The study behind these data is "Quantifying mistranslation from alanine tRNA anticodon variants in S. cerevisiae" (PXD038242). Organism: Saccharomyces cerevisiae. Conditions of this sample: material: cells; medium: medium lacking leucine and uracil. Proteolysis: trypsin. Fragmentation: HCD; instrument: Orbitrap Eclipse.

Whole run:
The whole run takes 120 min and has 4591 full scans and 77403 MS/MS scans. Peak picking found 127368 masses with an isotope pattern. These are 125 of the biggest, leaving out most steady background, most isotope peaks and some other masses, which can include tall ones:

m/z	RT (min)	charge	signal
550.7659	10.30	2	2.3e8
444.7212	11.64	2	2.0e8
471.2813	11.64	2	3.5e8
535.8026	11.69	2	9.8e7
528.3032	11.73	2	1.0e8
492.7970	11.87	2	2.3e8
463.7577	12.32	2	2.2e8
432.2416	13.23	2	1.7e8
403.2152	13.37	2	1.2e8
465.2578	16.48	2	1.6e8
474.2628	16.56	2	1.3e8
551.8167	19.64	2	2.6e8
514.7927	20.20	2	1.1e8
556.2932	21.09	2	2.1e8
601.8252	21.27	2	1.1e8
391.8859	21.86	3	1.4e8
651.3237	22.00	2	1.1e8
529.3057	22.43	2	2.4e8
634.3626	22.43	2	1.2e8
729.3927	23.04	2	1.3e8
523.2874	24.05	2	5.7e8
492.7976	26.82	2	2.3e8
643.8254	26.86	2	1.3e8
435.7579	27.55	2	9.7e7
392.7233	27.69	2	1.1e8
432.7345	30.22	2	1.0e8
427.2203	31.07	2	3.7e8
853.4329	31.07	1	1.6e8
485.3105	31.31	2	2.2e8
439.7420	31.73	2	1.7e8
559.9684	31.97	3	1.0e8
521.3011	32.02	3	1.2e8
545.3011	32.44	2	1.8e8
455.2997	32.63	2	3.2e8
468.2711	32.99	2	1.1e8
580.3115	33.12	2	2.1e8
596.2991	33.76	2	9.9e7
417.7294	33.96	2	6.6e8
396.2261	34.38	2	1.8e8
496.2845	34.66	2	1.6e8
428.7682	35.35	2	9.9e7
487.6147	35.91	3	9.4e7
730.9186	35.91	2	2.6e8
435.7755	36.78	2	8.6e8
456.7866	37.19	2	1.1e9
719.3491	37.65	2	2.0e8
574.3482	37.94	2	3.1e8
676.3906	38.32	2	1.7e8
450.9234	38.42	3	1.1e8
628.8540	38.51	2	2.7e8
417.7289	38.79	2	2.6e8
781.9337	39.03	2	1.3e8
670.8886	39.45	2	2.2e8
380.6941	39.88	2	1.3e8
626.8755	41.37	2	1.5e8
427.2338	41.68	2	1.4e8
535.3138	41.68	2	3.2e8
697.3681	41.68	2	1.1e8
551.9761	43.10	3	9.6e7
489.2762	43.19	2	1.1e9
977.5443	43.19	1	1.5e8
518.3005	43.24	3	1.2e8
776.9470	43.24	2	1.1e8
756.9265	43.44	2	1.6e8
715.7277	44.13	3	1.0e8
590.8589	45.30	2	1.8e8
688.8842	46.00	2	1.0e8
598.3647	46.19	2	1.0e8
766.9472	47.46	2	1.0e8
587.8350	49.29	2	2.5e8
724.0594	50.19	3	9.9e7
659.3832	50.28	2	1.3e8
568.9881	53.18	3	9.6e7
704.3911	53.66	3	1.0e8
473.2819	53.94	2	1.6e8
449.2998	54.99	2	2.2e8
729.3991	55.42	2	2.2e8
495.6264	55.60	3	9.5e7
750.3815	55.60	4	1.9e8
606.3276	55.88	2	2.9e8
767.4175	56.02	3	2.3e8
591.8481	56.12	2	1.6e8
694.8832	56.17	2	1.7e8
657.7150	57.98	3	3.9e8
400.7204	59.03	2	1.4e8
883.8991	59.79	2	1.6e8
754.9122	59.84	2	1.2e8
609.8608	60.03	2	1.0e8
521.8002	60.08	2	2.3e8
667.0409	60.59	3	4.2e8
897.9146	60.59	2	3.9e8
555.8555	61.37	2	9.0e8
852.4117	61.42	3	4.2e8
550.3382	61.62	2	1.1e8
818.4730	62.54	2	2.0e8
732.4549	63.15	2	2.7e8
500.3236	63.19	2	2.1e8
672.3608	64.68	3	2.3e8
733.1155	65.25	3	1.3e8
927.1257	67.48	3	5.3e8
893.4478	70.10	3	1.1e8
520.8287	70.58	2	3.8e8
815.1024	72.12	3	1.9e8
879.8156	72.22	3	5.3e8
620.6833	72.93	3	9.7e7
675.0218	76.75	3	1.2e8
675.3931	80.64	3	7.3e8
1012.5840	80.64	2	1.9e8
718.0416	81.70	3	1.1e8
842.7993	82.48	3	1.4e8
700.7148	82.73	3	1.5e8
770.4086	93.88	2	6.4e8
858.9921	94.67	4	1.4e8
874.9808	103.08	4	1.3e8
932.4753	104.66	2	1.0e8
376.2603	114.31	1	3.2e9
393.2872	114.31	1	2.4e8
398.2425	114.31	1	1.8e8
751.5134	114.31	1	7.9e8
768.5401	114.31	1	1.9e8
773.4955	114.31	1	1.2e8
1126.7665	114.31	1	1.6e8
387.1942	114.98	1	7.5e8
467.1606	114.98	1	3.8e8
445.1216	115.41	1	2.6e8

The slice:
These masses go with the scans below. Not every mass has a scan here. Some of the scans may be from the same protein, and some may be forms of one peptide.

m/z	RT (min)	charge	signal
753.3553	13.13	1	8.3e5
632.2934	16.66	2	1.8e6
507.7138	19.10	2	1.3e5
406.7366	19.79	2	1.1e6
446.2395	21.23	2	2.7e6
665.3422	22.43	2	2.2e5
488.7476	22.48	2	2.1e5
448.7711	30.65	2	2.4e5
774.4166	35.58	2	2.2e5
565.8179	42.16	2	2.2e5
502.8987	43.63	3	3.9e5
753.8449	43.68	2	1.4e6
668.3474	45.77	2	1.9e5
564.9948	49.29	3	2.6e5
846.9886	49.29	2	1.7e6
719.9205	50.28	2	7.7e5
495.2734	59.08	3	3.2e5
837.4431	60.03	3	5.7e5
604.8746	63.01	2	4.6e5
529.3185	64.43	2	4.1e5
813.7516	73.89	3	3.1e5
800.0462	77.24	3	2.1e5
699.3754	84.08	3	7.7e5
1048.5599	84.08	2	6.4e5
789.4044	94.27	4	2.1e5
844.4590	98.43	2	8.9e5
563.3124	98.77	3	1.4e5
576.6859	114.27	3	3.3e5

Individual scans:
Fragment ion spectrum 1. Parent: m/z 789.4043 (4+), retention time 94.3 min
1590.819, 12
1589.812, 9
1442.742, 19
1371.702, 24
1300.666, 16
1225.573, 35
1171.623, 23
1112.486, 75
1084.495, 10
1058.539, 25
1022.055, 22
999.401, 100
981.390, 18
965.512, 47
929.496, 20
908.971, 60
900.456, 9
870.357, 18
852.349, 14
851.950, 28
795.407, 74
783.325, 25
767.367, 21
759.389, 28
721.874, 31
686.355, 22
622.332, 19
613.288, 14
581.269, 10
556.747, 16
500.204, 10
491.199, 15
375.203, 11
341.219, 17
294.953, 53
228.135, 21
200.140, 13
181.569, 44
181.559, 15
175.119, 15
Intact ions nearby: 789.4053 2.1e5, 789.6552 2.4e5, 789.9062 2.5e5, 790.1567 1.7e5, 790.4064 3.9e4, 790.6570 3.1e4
Annotation: 175.119 y1 +R; 622.332 y4 +NK(+42.01)Y; 759.389 y5 +H; 929.496 y6 +K(+42.01); 1058.539 y7 +E; 1171.623 y8 +L; 1300.666 y9 +E; 1371.702 y10 +A; 686.355 y10++; 1442.742 y11 +A; 721.874 y11++; 1589.812 y12 +F; 795.407 y12++; 851.950 y13++ +I; 908.971 y14++ +N; 965.512 y15++ +L; 1022.055 y16++ +L; 581.269 b5; 783.325 b7 +SD; 870.357 b8 +S; 999.401 b9 +E; 500.204 b9++; 1112.486 b10 +L; 556.747 b10++; 1225.573 b11 +L; 613.288 b11++; 900.456 y14-NH3++; 852.349 b8-H2O; 981.390 b9-H2O; 491.199 b9-H2O++; 1084.495 a10; 200.140 internal IN-CO; 228.135 internal IN; 341.219 internal LLN; 375.203 internal NIF; 1590.819 y12 13C
Proposed peptide: HINTDSDSELLLNIFAAELEK(+42.01)HNK(+42.01)YR - high, 90%
From: Amidophosphoribosyltransferase (ADE4, P04046)

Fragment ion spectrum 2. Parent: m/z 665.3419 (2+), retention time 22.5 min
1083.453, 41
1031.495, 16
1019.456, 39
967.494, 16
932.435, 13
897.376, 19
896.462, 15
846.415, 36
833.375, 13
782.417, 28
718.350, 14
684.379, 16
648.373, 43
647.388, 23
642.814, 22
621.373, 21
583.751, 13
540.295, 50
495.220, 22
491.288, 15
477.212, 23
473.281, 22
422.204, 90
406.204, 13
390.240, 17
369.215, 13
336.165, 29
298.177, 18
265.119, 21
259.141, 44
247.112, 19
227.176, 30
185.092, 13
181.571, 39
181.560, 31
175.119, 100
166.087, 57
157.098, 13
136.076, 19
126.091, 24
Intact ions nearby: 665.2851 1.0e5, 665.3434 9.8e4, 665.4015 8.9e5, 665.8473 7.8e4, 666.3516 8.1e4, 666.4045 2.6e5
Annotation: 175.119 y1 +R; 846.415 y6; 1031.495 y8 +AN; 185.092 b2 +SP; 298.177 b3 +L; 369.215 b4 +A; 782.417 y6-CH4SO; 896.462 y7-CH4SO; 967.494 y8-CH4SO; 157.098 a2; 126.091 Imm-K(ac)-NH3
Proposed peptide: SPLANPM(+15.99)QEK(+42.01)R isolated at M+1 - very high, 98%
From: Protein transport protein SEC9 (SEC9, P40357)

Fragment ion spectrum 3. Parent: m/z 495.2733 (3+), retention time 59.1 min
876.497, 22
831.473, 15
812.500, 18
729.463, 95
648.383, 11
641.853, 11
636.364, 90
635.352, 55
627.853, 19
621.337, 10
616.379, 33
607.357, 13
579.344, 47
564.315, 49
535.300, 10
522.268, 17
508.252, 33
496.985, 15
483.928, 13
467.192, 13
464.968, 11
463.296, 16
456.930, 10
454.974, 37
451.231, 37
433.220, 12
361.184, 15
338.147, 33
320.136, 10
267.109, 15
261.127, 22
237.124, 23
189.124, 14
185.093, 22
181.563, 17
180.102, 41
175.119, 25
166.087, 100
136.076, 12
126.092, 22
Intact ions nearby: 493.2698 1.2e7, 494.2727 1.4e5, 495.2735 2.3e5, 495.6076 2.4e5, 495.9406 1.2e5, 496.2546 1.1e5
Annotation: 175.119 y1 +R; 361.184 y3 +GE; 508.252 y4 +F; 621.337 y5 +L; 831.473 y7 +PL; 579.344 y10++ +GIR; 636.364 y11++ +N; 456.930 y12+++ +P; 627.853 y11-NH3++; 185.093 a2
Proposed peptide: DPNGIRPLLFGER - very high, 99%
From: Amidophosphoribosyltransferase (ADE4, P04046)

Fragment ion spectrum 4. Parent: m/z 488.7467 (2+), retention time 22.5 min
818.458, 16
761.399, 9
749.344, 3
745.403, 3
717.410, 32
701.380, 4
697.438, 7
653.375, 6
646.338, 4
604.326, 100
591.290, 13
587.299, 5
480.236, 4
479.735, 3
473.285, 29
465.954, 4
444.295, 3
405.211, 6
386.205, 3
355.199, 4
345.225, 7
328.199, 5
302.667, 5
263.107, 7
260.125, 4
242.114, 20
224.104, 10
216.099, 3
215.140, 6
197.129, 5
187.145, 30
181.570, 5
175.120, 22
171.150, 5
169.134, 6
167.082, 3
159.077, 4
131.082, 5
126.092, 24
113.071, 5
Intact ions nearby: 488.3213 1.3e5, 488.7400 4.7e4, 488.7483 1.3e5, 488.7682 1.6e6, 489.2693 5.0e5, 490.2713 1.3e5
Annotation: 175.120 y1 +R; 405.211 y3 +TE; 591.290 y4 +W; 761.399 y5 +K(+42.01); 216.099 b2 +TN; 386.205 b3 +K(+42.01); 480.236 parent-NH3++; 126.092 Imm-K(ac)-NH3
Proposed peptide: TNK(+42.01)WTER - high, 90%
From: ATPase-stabilizing factor 15 kDa protein (STF2, P16965)

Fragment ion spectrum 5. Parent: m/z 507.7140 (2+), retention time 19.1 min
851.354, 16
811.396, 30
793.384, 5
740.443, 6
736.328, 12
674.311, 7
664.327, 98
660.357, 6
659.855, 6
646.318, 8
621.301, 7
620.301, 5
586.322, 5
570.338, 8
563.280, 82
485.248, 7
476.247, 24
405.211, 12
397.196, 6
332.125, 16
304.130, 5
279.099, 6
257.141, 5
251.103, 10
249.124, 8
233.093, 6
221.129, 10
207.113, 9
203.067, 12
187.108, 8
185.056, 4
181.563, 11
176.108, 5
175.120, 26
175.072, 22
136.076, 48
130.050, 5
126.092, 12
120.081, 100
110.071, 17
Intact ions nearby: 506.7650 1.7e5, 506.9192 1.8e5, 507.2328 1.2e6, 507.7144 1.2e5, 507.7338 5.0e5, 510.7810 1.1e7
Annotation: 175.120 y1 +R; 621.301 y5; 736.328 y6 +D; 851.354 y7 +D; 279.099 b2 +YD; 251.103 a2; 136.076 Imm-Y
Proposed peptide: YDDDPYAR - very high, 98%
From: Protein transport protein SEC9 (SEC9, P40357)
Likely co-fragmented peptide: DSFTSATER (2+, m/z 507.23): 203.067 b2; 405.211 y3; 476.247 y4; 563.280 y5; 664.327 y6; 811.396 y7

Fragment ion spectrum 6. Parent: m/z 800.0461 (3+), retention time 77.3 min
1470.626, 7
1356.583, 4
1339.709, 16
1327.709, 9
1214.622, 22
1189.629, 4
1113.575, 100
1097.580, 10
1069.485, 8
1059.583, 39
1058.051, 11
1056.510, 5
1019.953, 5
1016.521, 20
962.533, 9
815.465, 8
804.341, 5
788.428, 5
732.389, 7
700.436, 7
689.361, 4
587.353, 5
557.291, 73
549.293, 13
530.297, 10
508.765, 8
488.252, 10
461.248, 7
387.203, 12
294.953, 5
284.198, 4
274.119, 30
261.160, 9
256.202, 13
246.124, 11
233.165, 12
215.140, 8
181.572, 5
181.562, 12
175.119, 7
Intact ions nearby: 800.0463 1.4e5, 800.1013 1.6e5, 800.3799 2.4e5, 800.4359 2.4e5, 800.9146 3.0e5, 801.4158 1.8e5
Annotation: 175.119 y1 +R; 732.389 y6; 1356.583 y11; 1470.626 y12 +N; 804.341 y13++ +H; 1019.953 y17++; 1069.485 y18++ +V; 261.160 b2 +IF; 1113.575 b10; 557.291 b10++; 233.165 a2
Proposed peptide: IFVGNIFHNADDC(+57.02)YSELLDR - high, 90%
From: 60S ribosome subunit biogenesis protein NOP8 (NOP8, Q08287)
Likely co-fragmented peptide: SWLTPPMVLDATNR (2+, m/z 800.92): 274.119 b2; 387.203 b3; 461.248 y4; 488.252 b4; 689.361 y6; 788.428 y7; 1016.521 y9; 1214.622 y11; 1327.709 y12

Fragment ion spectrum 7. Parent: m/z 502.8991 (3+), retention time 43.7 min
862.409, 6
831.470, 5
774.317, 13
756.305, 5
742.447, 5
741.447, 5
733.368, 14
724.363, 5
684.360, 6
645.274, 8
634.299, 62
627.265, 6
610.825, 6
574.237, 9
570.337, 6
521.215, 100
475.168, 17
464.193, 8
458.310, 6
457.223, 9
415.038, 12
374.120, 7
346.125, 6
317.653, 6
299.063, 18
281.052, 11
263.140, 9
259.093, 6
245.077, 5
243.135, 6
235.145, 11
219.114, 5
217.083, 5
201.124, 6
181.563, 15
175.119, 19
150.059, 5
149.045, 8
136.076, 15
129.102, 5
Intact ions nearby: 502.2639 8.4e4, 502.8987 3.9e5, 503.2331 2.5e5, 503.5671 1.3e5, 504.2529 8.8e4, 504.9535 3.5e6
Annotation: 175.119 y1 +R; 464.193 y3 +C(+57.02)E; 521.215 y4 +G; 634.299 y5 +I; 317.653 y5++; 733.368 y6 +V; 862.409 y7 +E; 217.083 b2 +TD; 346.125 b3 +E; 475.168 b4 +E; 574.237 b5 +V; 645.274 b6 +A; 774.317 b7 +E; 627.265 b6-H2O; 756.305 b7-H2O; 245.077 internal DE; 259.093 internal EE; 374.120 internal DEE
Proposed peptide: TDEEVAEVIGC(+57.02)ER - very high, 99%
From: Amidophosphoribosyltransferase (ADE4, P04046)

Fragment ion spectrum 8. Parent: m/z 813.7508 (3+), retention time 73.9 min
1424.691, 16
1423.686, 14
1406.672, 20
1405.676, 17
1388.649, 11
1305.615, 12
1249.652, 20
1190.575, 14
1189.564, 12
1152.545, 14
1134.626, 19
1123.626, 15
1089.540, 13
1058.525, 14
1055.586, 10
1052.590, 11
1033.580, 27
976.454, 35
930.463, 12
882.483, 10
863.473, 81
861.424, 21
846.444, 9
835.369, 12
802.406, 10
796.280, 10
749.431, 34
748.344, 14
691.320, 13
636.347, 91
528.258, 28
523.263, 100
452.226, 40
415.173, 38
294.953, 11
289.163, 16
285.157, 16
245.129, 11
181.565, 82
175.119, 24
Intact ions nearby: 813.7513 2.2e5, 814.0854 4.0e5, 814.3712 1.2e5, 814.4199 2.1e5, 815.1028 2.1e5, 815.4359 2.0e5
Annotation: 175.119 y1 +R; 289.163 y2 +N; 452.226 y3 +Y; 523.263 y4 +A; 636.347 y5 +I; 749.431 y6 +L; 863.473 y7 +N; 1033.580 y8 +K(+42.01); 1134.626 y9 +T; 1249.652 y10 +D; 846.444 y14++; 415.173 b3 +YNH; 528.258 b4 +I; 691.320 b5 +Y; 748.344 b6 +G; 861.424 b7 +I; 976.454 b8 +D; 1089.540 b9 +L; 1190.575 b10 +T; 1305.615 b11 +D; 1406.672 b12 +T; 1388.649 b12-H2O; 285.157 internal K(+42.01)N
Proposed peptide: YNHIYGIDLTDTK(+42.01)NLIAYNR - very high, 99%
From: Amidophosphoribosyltransferase (ADE4, P04046)

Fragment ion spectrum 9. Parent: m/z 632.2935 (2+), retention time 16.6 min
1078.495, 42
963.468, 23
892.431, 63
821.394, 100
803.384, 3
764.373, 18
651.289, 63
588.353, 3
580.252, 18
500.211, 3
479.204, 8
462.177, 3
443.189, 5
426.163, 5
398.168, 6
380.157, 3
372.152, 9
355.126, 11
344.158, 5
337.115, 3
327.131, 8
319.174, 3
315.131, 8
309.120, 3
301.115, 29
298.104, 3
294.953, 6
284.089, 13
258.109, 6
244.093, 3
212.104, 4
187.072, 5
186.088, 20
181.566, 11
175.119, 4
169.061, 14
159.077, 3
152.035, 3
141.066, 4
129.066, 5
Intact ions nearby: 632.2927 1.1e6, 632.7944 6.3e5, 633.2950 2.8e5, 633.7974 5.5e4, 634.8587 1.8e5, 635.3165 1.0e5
Annotation: 175.119 y1 +R; 319.174 y3 +GS; 479.204 y4 +C(+57.02); 580.252 y5 +T; 651.289 y6 +A; 764.373 y7 +I; 821.394 y8 +G; 892.431 y9 +A; 963.468 y10 +A; 1078.495 y11 +D; 186.088 b2 +GQ; 301.115 b3 +D; 372.152 b4 +A; 443.189 b5 +A; 500.211 b6 +G; 462.177 y4-NH3; 803.384 y8-H2O; 169.061 b2-NH3; 284.089 b3-NH3; 355.126 b4-NH3; 426.163 b5-NH3; 344.158 a4; 129.066 internal AG; 159.077 internal DA-CO; 187.072 internal DA; 244.093 internal QD; 258.109 internal DAA; 315.131 internal QDA
Proposed peptide: GQDAAGIATC(+57.02)GSR - very high, 99%
From: Amidophosphoribosyltransferase (ADE4, P04046)

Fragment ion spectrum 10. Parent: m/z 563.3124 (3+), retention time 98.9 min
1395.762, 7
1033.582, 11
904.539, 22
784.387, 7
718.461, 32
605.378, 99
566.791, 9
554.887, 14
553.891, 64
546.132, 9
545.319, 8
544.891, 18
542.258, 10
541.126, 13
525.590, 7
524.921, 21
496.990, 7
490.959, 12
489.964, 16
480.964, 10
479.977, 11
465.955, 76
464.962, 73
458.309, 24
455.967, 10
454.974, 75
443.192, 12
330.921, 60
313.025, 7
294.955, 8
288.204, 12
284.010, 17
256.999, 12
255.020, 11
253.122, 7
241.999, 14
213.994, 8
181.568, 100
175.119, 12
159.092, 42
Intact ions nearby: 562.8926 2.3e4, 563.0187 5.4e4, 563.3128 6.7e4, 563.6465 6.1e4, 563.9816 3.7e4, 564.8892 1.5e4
Annotation: 175.119 y1 +R; 288.204 y2 +L; 458.309 y3 +K(+42.01); 605.378 y4 +F; 718.461 y5 +L; 904.539 y6 +W; 1033.582 y7 +E; 443.192 b4; 542.258 b5 +V; 784.387 b7 +LE; 159.092 Imm-W
Proposed peptide: ANQEVLEWLFK(+42.01)LR - very high, 99%
From: Citrate synthase, mitochondrial (CIT1, P00890)

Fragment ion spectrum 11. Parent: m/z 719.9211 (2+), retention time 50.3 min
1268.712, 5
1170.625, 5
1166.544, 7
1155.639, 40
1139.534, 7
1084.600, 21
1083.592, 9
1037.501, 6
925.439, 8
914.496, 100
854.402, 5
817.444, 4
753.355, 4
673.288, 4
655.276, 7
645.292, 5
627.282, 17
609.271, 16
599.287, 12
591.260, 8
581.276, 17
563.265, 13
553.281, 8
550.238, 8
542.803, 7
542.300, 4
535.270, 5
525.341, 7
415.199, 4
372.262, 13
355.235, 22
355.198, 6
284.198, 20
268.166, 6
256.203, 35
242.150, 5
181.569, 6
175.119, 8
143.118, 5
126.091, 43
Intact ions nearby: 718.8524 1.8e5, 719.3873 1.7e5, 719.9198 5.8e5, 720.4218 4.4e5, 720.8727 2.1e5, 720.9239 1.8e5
Annotation: 175.119 y1 +R; 817.444 y7; 914.496 y8 +P; 1084.600 y9 +K(+42.01); 542.803 y9++; 1155.639 y10 +A; 284.198 b2 +K(+42.01)L; 355.235 b3 +A; 525.341 b4 +K(+42.01); 143.118 a1; 256.203 a2; 242.150 internal AK(+42.01); 268.166 internal K(+42.01)P; 126.091 Imm-K(ac)-NH3
Proposed peptide: K(+42.01)LAK(+42.01)PVIEEATR - high, 90%
From: Ribonuclease 3 (RNT1, Q02555)

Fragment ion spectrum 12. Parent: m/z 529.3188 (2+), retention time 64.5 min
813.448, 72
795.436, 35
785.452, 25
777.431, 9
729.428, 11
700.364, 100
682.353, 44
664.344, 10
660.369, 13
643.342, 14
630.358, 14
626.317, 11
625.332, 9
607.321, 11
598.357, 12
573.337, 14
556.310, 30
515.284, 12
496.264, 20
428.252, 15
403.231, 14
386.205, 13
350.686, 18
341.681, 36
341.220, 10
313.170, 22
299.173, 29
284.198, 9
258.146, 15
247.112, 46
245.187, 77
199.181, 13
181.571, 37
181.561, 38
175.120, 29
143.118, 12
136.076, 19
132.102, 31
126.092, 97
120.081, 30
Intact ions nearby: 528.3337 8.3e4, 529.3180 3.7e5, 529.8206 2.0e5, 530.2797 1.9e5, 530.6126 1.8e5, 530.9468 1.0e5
Annotation: 132.102 y1 +L; 245.187 y2 +L; 299.173 b2 +K(+42.01)Q; 386.205 b3 +S; 556.310 b4 +K(+42.01); 643.342 b5 +S; 700.364 b6 +G; 350.686 b6++; 813.448 b7 +L; 625.332 b5-H2O; 626.317 b5-NH3; 313.170 b5-H2O++; 682.353 b6-H2O; 341.681 b6-H2O++; 795.436 b7-H2O; 143.118 a1; 785.452 a7; 258.146 internal SK(+42.01); 284.198 internal GLL; 428.252 internal K(+42.01)SGL; 126.092 Imm-K(ac)-NH3
Proposed peptide: K(+42.01)QSK(+42.01)SGLLL - moderate, 75%; else (+42.01)-KQSK(+42.01)SGLLL - very low, 10%
From: 60S ribosome subunit biogenesis protein NOP8 (NOP8, Q08287)

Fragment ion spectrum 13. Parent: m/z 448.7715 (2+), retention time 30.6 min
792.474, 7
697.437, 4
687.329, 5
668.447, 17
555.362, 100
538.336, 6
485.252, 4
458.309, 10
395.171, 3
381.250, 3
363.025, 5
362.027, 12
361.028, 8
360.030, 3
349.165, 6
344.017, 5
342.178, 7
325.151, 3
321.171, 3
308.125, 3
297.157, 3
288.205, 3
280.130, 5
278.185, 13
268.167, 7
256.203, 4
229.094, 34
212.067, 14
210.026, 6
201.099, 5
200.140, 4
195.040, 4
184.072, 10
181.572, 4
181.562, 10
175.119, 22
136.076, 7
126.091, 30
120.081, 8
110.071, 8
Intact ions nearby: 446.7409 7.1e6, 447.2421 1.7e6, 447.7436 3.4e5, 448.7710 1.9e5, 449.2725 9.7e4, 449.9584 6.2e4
Annotation: 175.119 y1 +R; 288.205 y2 +I; 458.309 y3 +K(+42.01); 555.362 y4 +P; 278.185 y4++; 668.447 y5 +L; 229.094 b2 +NN; 342.178 b3 +L; 538.336 y4-NH3; 212.067 b2-NH3; 325.151 b3-NH3; 201.099 a2; 268.167 internal PK(+42.01); 381.250 internal LPK(+42.01); 126.091 Imm-K(ac)-NH3
Proposed peptide: NNLPK(+42.01)IR - very high, 99%
From: Ribonuclease 3 (RNT1, Q02555)

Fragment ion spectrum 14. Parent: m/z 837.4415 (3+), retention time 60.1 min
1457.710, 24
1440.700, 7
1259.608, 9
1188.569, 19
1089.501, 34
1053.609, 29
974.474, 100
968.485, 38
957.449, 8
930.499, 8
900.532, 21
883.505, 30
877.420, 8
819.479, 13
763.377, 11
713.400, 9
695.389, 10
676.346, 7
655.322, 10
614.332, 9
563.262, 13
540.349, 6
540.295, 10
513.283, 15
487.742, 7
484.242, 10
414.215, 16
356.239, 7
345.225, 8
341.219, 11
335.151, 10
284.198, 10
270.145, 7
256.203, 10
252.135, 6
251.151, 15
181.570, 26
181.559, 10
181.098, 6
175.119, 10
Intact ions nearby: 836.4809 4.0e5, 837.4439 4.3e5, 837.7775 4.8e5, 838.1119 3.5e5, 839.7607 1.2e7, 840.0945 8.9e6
Annotation: 175.119 y1 +R; 335.151 y2 +C(+57.02); 563.262 y4 +VE; 676.346 y5 +I; 763.377 y6 +S; 877.420 y7 +N; 974.474 y8 +P; 487.742 y8++; 1089.501 y9 +D; 1188.569 y10 +V; 1259.608 y11 +A; 1457.710 y13 +PT; 251.151 b2 +LH; 414.215 b3 +Y; 513.283 b4 +V; 614.332 b5 +T; 713.400 b6 +V; 883.505 b7 +K(+42.01); 1053.609 b8 +K(+42.01); 957.449 y8-NH3; 695.389 b6-H2O; 252.135 internal PTA-H2O; 270.145 internal PTA; 341.219 internal K(+42.01)K(+42.01); 484.242 internal PTAVD
Proposed peptide: LHYVTVK(+42.01)K(+42.01)PTAVDPNSIVEC(+57.02)R - high, 90%
From: Ribonuclease 3 (RNT1, Q02555)

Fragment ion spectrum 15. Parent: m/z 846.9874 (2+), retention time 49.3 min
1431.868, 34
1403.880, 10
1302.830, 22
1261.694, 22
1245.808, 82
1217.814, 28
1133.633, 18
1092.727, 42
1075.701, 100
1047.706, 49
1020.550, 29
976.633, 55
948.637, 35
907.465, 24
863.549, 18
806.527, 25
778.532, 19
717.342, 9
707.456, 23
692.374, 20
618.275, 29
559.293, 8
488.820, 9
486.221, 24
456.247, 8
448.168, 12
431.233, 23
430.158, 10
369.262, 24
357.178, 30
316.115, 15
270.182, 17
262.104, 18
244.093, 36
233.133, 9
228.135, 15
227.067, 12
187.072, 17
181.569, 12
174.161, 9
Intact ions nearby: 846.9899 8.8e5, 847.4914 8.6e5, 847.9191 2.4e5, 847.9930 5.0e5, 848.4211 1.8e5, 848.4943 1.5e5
Annotation: 262.104 y2 +EN; 448.168 y4 +GE; 618.275 y5 +K(+42.01); 717.342 y6 +V; 369.262 b3 +VIR; 707.456 b6 +PAK(+42.01); 806.527 b7 +V; 863.549 b8 +G; 976.633 b9 +I; 488.820 b9++; 1075.701 b10 +V; 1245.808 b11 +K(+42.01); 1302.830 b12 +G; 1431.868 b13 +E; 244.093 y2-H2O; 430.158 y4-H2O; 778.532 a7; 948.637 a9; 1047.706 a10; 1217.814 a11; 1403.880 a13; 187.072 internal GE; 228.135 internal K(+42.01)G; 270.182 internal K(+42.01)V; 316.115 internal GEE; 357.178 internal K(+42.01)GE; 456.247 internal VK(+42.01)GE; 486.221 internal K(+42.01)GEE
Proposed peptide: VIRPAK(+42.01)VGIVK(+42.01)GEEN - high, 90%
From: GrpE protein homolog, mitochondrial (MGE1, P38523)

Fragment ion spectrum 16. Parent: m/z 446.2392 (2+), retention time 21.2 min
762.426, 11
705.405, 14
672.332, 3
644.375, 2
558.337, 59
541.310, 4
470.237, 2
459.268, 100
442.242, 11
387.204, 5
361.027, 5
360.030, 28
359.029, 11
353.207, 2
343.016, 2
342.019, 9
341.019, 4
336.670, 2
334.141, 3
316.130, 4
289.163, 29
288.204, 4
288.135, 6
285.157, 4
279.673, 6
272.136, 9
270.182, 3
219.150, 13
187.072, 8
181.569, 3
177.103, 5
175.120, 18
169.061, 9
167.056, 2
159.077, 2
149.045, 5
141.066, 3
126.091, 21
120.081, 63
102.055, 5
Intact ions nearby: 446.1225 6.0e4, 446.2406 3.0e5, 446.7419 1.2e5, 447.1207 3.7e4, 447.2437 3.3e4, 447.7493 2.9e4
Annotation: 175.120 y1 +R; 289.163 y2 +N; 459.268 y3 +K(+42.01); 558.337 y4 +V; 279.673 y4++; 705.405 y5 +F; 353.207 y5++; 762.426 y6 +G; 187.072 b2 +EG; 334.141 b3 +F; 272.136 y2-NH3; 442.242 y3-NH3; 541.310 y4-NH3; 169.061 b2-H2O; 316.130 b3-H2O; 102.055 a1; 159.077 a2; 270.182 internal VK(+42.01); 285.157 internal K(+42.01)N; 120.081 Imm-F; 126.091 Imm-K(ac)-NH3
Proposed peptide: EGFVK(+42.01)NR - very high, 99%
From: Amidophosphoribosyltransferase (ADE4, P04046)

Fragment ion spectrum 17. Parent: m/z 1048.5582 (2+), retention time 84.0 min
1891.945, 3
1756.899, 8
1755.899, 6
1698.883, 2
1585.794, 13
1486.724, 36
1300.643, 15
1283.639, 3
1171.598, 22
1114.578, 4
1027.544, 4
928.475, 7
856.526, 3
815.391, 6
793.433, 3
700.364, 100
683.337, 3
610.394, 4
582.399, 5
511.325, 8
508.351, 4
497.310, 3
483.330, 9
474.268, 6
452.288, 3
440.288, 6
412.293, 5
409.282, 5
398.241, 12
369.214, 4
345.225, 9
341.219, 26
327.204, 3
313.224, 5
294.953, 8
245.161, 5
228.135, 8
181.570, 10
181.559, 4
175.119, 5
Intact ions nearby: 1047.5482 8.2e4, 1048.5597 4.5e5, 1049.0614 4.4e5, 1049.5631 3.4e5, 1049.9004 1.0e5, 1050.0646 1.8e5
Annotation: 175.119 y1 +R; 345.225 y3 +GI; 474.268 y4 +E; 700.364 y6 +PE; 815.391 y7 +D; 928.475 y8 +L; 1027.544 y9 +V; 1114.578 y10 +S; 1171.598 y11 +G; 1300.643 y12 +E; 1486.724 y13 +W; 1585.794 y14 +V; 1698.883 y15 +L; 1755.899 y16 +G; 341.219 b3 +GIK(+42.01); 398.241 b4 +G; 511.325 b5 +L; 610.394 b6 +V; 683.337 y6-NH3; 313.224 a3; 483.330 a5; 582.399 a6; 228.135 internal K(+42.01)G; 440.288 internal K(+42.01)GLV; 1756.899 y16 13C
Proposed peptide: GIK(+42.01)GLVWEGSVLDPEEGIR - very high, 98%
From: Citrate synthase, mitochondrial (CIT1, P00890)

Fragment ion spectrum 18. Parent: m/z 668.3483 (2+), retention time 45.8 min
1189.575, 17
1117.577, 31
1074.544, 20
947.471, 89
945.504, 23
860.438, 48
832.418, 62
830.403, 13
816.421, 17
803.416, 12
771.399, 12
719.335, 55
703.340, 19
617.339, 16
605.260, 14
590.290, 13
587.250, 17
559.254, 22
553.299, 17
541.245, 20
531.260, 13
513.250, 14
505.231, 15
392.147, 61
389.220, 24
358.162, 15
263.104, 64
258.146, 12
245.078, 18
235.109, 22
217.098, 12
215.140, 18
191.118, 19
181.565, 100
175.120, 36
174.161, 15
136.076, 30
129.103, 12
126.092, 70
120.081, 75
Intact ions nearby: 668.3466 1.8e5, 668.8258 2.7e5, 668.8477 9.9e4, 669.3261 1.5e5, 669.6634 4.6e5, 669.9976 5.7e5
Annotation: 175.120 y1 +R; 617.339 y5; 803.416 y6 +W; 860.438 y7 +G; 947.471 y8 +S; 1117.577 y9 +K(+42.01); 389.220 b3 +FAK(+42.01); 191.118 a2; 120.081 Imm-F; 126.092 Imm-K(ac)-NH3
Proposed peptide: FAK(+42.01)SGWQNSIR - very high, 99%
From: Fork head protein homolog 2 (FKH2, P41813)

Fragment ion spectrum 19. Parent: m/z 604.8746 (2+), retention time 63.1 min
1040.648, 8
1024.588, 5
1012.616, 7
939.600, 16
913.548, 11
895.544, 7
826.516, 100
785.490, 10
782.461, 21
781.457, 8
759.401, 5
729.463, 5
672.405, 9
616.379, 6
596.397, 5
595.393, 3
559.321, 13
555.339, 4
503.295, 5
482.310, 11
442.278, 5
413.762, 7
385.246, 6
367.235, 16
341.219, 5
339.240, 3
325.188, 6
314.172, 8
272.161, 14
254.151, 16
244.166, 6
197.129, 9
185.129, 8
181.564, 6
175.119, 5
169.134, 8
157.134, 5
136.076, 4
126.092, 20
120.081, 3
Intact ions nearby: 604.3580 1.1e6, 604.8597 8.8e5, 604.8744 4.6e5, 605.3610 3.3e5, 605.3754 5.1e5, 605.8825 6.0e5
Annotation: 175.119 y1 +R; 559.321 y5; 672.405 y6 +L; 785.490 y7 +I; 913.548 y8 +Q; 1012.616 y9 +V; 555.339 y10++ +P; 197.129 b2 +VP; 895.544 y8-H2O; 729.463 b7-H2O; 169.134 a2; 325.188 internal PVQ; 341.219 internal VQI
Proposed peptide: VPVQILPSLSR - very high, 99%
From: Ribonuclease 3 (RNT1, Q02555)
Likely co-fragmented peptide: LAEIGELPPLR (2+, m/z 604.36): 185.129 b2; 314.172 b3; 482.310 y4; 595.393 y5; 781.457 y7

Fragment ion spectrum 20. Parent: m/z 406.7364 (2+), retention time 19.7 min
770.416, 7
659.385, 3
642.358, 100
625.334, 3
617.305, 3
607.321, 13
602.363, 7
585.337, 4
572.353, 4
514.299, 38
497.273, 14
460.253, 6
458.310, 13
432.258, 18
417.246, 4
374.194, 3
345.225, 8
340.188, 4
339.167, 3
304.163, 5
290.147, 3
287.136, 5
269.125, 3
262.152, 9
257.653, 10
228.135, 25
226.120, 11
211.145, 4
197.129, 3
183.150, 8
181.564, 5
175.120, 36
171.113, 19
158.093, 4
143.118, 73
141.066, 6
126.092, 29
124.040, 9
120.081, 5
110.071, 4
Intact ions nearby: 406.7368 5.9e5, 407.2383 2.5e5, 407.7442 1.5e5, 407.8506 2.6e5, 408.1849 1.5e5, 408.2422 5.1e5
Annotation: 175.120 y1 +R; 304.163 y2 +E; 417.246 y3 +I; 514.299 y4 +P; 257.653 y4++; 585.337 y5 +A; 642.358 y6 +G; 171.113 b2 +AV; 228.135 b3 +G; 158.093 y1-NH3; 287.136 y2-NH3; 497.273 y4-NH3; 625.334 y6-NH3; 143.118 a2; 183.150 internal PI-CO; 211.145 internal PI; 226.120 internal GAP; 340.188 internal PIE
Proposed peptide: AVGAPIER - very high, 99%
From: Citrate synthase, mitochondrial (CIT1, P00890)

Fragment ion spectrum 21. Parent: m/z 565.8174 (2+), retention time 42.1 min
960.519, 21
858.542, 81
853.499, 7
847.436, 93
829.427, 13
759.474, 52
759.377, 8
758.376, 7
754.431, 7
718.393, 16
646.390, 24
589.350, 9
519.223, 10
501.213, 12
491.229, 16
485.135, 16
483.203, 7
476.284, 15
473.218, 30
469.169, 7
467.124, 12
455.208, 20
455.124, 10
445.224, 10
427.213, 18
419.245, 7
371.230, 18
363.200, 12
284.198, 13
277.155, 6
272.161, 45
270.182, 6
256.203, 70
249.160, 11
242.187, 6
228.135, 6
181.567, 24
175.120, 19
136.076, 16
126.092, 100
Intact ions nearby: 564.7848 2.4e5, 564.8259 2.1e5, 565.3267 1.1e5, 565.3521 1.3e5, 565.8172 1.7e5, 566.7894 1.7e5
Annotation: 175.120 y1 +R; 419.245 y3 +LM; 589.350 y4 +K(+42.01); 718.393 y5 +E; 847.436 y6 +E; 960.519 y7 +I; 284.198 b2 +K(+42.01)I; 829.427 y6-H2O; 256.203 a2; 126.092 Imm-K(ac)-NH3
Proposed peptide: K(+42.01)IEEK(+42.01)LMR - high, 90%
From: Protein transport protein SEC9 (SEC9, P40357)

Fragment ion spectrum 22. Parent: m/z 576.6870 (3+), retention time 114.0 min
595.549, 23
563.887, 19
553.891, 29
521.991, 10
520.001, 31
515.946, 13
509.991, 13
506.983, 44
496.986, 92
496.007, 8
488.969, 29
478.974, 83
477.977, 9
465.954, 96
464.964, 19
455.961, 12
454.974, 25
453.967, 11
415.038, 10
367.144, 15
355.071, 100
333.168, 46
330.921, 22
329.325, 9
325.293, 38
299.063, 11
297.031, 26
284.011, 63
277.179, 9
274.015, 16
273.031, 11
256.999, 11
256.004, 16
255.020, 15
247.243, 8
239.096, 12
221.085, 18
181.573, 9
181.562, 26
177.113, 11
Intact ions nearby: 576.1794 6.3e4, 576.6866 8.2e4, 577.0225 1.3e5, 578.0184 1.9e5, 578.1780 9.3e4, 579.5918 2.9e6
Annotation: none made
Proposed peptide: unknown

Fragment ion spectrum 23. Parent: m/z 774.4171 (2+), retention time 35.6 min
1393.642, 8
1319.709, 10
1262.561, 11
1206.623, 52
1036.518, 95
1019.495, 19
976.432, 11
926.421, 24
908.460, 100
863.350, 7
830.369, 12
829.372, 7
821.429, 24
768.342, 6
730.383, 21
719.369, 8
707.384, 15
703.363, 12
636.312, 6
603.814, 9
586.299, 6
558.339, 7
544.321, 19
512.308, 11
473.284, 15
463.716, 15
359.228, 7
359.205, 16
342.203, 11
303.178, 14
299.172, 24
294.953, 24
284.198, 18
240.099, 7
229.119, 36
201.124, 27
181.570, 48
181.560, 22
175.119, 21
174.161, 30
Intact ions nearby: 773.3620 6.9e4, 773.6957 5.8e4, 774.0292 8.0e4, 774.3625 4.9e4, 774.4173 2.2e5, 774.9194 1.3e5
Annotation: 175.119 y1 +R; 303.178 y2 +Q; 473.284 y3 +K(+42.01); 544.321 y4 +A; 707.384 y5 +Y; 821.429 y6 +N; 908.460 y7 +S; 1036.518 y8 +Q; 1206.623 y9 +K(+42.01); 603.814 y9++; 1319.709 y10 +I; 229.119 b2 +DI; 342.203 b3 +I; 512.308 b4 +K(+42.01); 1019.495 y8-NH3; 201.124 a2; 284.198 internal IK(+42.01); 299.172 internal K(+42.01)Q
Proposed peptide: DIIK(+42.01)QSNYAK(+42.01)QR - high, 90%
From: Fork head protein homolog 2 (FKH2, P41813)

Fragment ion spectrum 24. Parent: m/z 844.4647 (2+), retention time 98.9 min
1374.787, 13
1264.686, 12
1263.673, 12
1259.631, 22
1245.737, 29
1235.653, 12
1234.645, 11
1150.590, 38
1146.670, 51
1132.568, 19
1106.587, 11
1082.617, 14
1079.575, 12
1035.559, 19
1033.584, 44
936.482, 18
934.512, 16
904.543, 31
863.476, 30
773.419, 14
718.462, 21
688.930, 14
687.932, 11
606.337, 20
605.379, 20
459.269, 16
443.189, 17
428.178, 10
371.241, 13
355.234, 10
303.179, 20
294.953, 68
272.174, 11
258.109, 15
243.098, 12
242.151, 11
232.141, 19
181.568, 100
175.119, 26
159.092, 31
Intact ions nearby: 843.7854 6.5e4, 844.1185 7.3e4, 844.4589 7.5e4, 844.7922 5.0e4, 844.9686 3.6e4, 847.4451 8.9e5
The same neutral mass as scan 10, at another charge and at about the same time. Recurring here: scan 10's b4, y1, y4, y5, y6 and y7.
Annotation: 175.119 y1 +R; 605.379 y4 +FK(+42.01)L; 718.462 y5 +L; 904.543 y6 +W; 1033.584 y7 +E; 1146.670 y8 +L; 1245.737 y9 +V; 1374.787 y10 +E; 443.189 b4; 159.092 Imm-W
Proposed peptide: ANQEVLEWLFK(+42.01)LR - very high, 99%
From: Citrate synthase, mitochondrial (CIT1, P00890)

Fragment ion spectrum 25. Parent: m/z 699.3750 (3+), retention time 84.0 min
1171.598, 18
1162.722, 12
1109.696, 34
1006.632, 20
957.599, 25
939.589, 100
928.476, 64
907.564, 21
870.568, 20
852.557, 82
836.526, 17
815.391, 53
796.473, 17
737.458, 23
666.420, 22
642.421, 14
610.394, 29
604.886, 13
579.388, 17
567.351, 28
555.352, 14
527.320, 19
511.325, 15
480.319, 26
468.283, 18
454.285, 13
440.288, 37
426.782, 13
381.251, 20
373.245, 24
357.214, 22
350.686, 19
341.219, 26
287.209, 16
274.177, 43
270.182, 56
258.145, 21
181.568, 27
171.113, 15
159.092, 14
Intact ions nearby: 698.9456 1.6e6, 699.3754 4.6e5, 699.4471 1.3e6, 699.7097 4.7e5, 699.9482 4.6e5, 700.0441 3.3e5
The same neutral mass as scan 17, at another charge and at about the same time. Shared peaks include that scan's b3, b5, b6, y7, y8 and y11.
Annotation: 350.686 y6++; 815.391 y7 +D; 928.476 y8 +L; 1171.598 y11 +GSV; 171.113 b2 +GI; 341.219 b3 +K(+42.01); 511.325 b5 +GL; 610.394 b6 +V; 796.473 b7 +W; 270.182 internal GLV; 357.214 internal GSVL; 440.288 internal K(+42.01)GLV; 159.092 Imm-W
Proposed peptide: GIK(+42.01)GLVWEGSVLDPEEGIR - very high, 99%
From: Citrate synthase, mitochondrial (CIT1, P00890)

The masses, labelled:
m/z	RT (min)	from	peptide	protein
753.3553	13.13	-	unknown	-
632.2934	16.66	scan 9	GQDAAGIATC(+57.02)GSR	ADE4
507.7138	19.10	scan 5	YDDDPYAR	SEC9
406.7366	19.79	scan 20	AVGAPIER	CIT1
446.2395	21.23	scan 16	EGFVK(+42.01)NR	ADE4
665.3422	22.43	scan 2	SPLANPM(+15.99)QEK(+42.01)R isolated at M+1	SEC9
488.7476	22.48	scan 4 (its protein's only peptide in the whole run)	TNK(+42.01)WTER	STF2 (rests on one peptide)
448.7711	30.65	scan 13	NNLPK(+42.01)IR	RNT1
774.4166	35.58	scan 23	DIIK(+42.01)QSNYAK(+42.01)QR	FKH2
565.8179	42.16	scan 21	K(+42.01)IEEK(+42.01)LMR	SEC9
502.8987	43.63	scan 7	TDEEVAEVIGC(+57.02)ER	ADE4
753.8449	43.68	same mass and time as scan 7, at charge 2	TDEEVAEVIGC(+57.02)ER	ADE4
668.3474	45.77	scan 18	FAK(+42.01)SGWQNSIR	FKH2
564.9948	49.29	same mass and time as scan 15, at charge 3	VIRPAK(+42.01)VGIVK(+42.01)GEEN	MGE1
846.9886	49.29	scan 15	VIRPAK(+42.01)VGIVK(+42.01)GEEN	MGE1
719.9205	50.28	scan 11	K(+42.01)LAK(+42.01)PVIEEATR	RNT1
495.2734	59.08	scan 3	DPNGIRPLLFGER	ADE4
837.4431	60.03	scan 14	LHYVTVK(+42.01)K(+42.01)PTAVDPNSIVEC(+57.02)R	RNT1
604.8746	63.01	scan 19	VPVQILPSLSR	RNT1
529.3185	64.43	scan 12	K(+42.01)QSK(+42.01)SGLLL (site uncertain)	NOP8
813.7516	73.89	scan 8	YNHIYGIDLTDTK(+42.01)NLIAYNR	ADE4
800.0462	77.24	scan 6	IFVGNIFHNADDC(+57.02)YSELLDR	NOP8
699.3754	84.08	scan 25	GIK(+42.01)GLVWEGSVLDPEEGIR	CIT1
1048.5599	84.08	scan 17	GIK(+42.01)GLVWEGSVLDPEEGIR	CIT1
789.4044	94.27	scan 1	HINTDSDSELLLNIFAAELEK(+42.01)HNK(+42.01)YR	ADE4
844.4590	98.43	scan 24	ANQEVLEWLFK(+42.01)LR	CIT1
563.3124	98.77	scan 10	ANQEVLEWLFK(+42.01)LR	CIT1
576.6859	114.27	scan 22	unknown	-

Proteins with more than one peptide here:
- Scans 1, 3, 7, 8, 9 and 16: 6 peptides of Amidophosphoribosyltransferase (ADE4, P04046). These scans cover residues 31-43, 125-150, 187-199, 329-335 and 408-440 of its 510 residues.
- Scans 2, 5 and 21: 3 peptides of Protein transport protein SEC9 (SEC9, P40357). These scans cover residues 124-131, 220-230 and 529-536 of its 651 residues.
- Scans 6 and 12: 2 peptides of 60S ribosome subunit biogenesis protein NOP8 (NOP8, Q08287). These scans cover residues 9-28 and 476-484 of its 484 residues.
- Scans 10, 17, 20, 24 and 25: 3 peptides of Citrate synthase, mitochondrial (CIT1, P00890). These scans cover residues 86-104, 315-327 and 452-459 of its 479 residues.
- Scans 11, 13, 14 and 19: 4 peptides of Ribonuclease 3 (RNT1, Q02555). These scans cover residues 86-96, 333-339, 344-355 and 385-405 of its 471 residues.
- Scans 18 and 23: 2 peptides of Fork head protein homolog 2 (FKH2, P41813). These scans cover residues 215-226 and 379-389 of its 862 residues.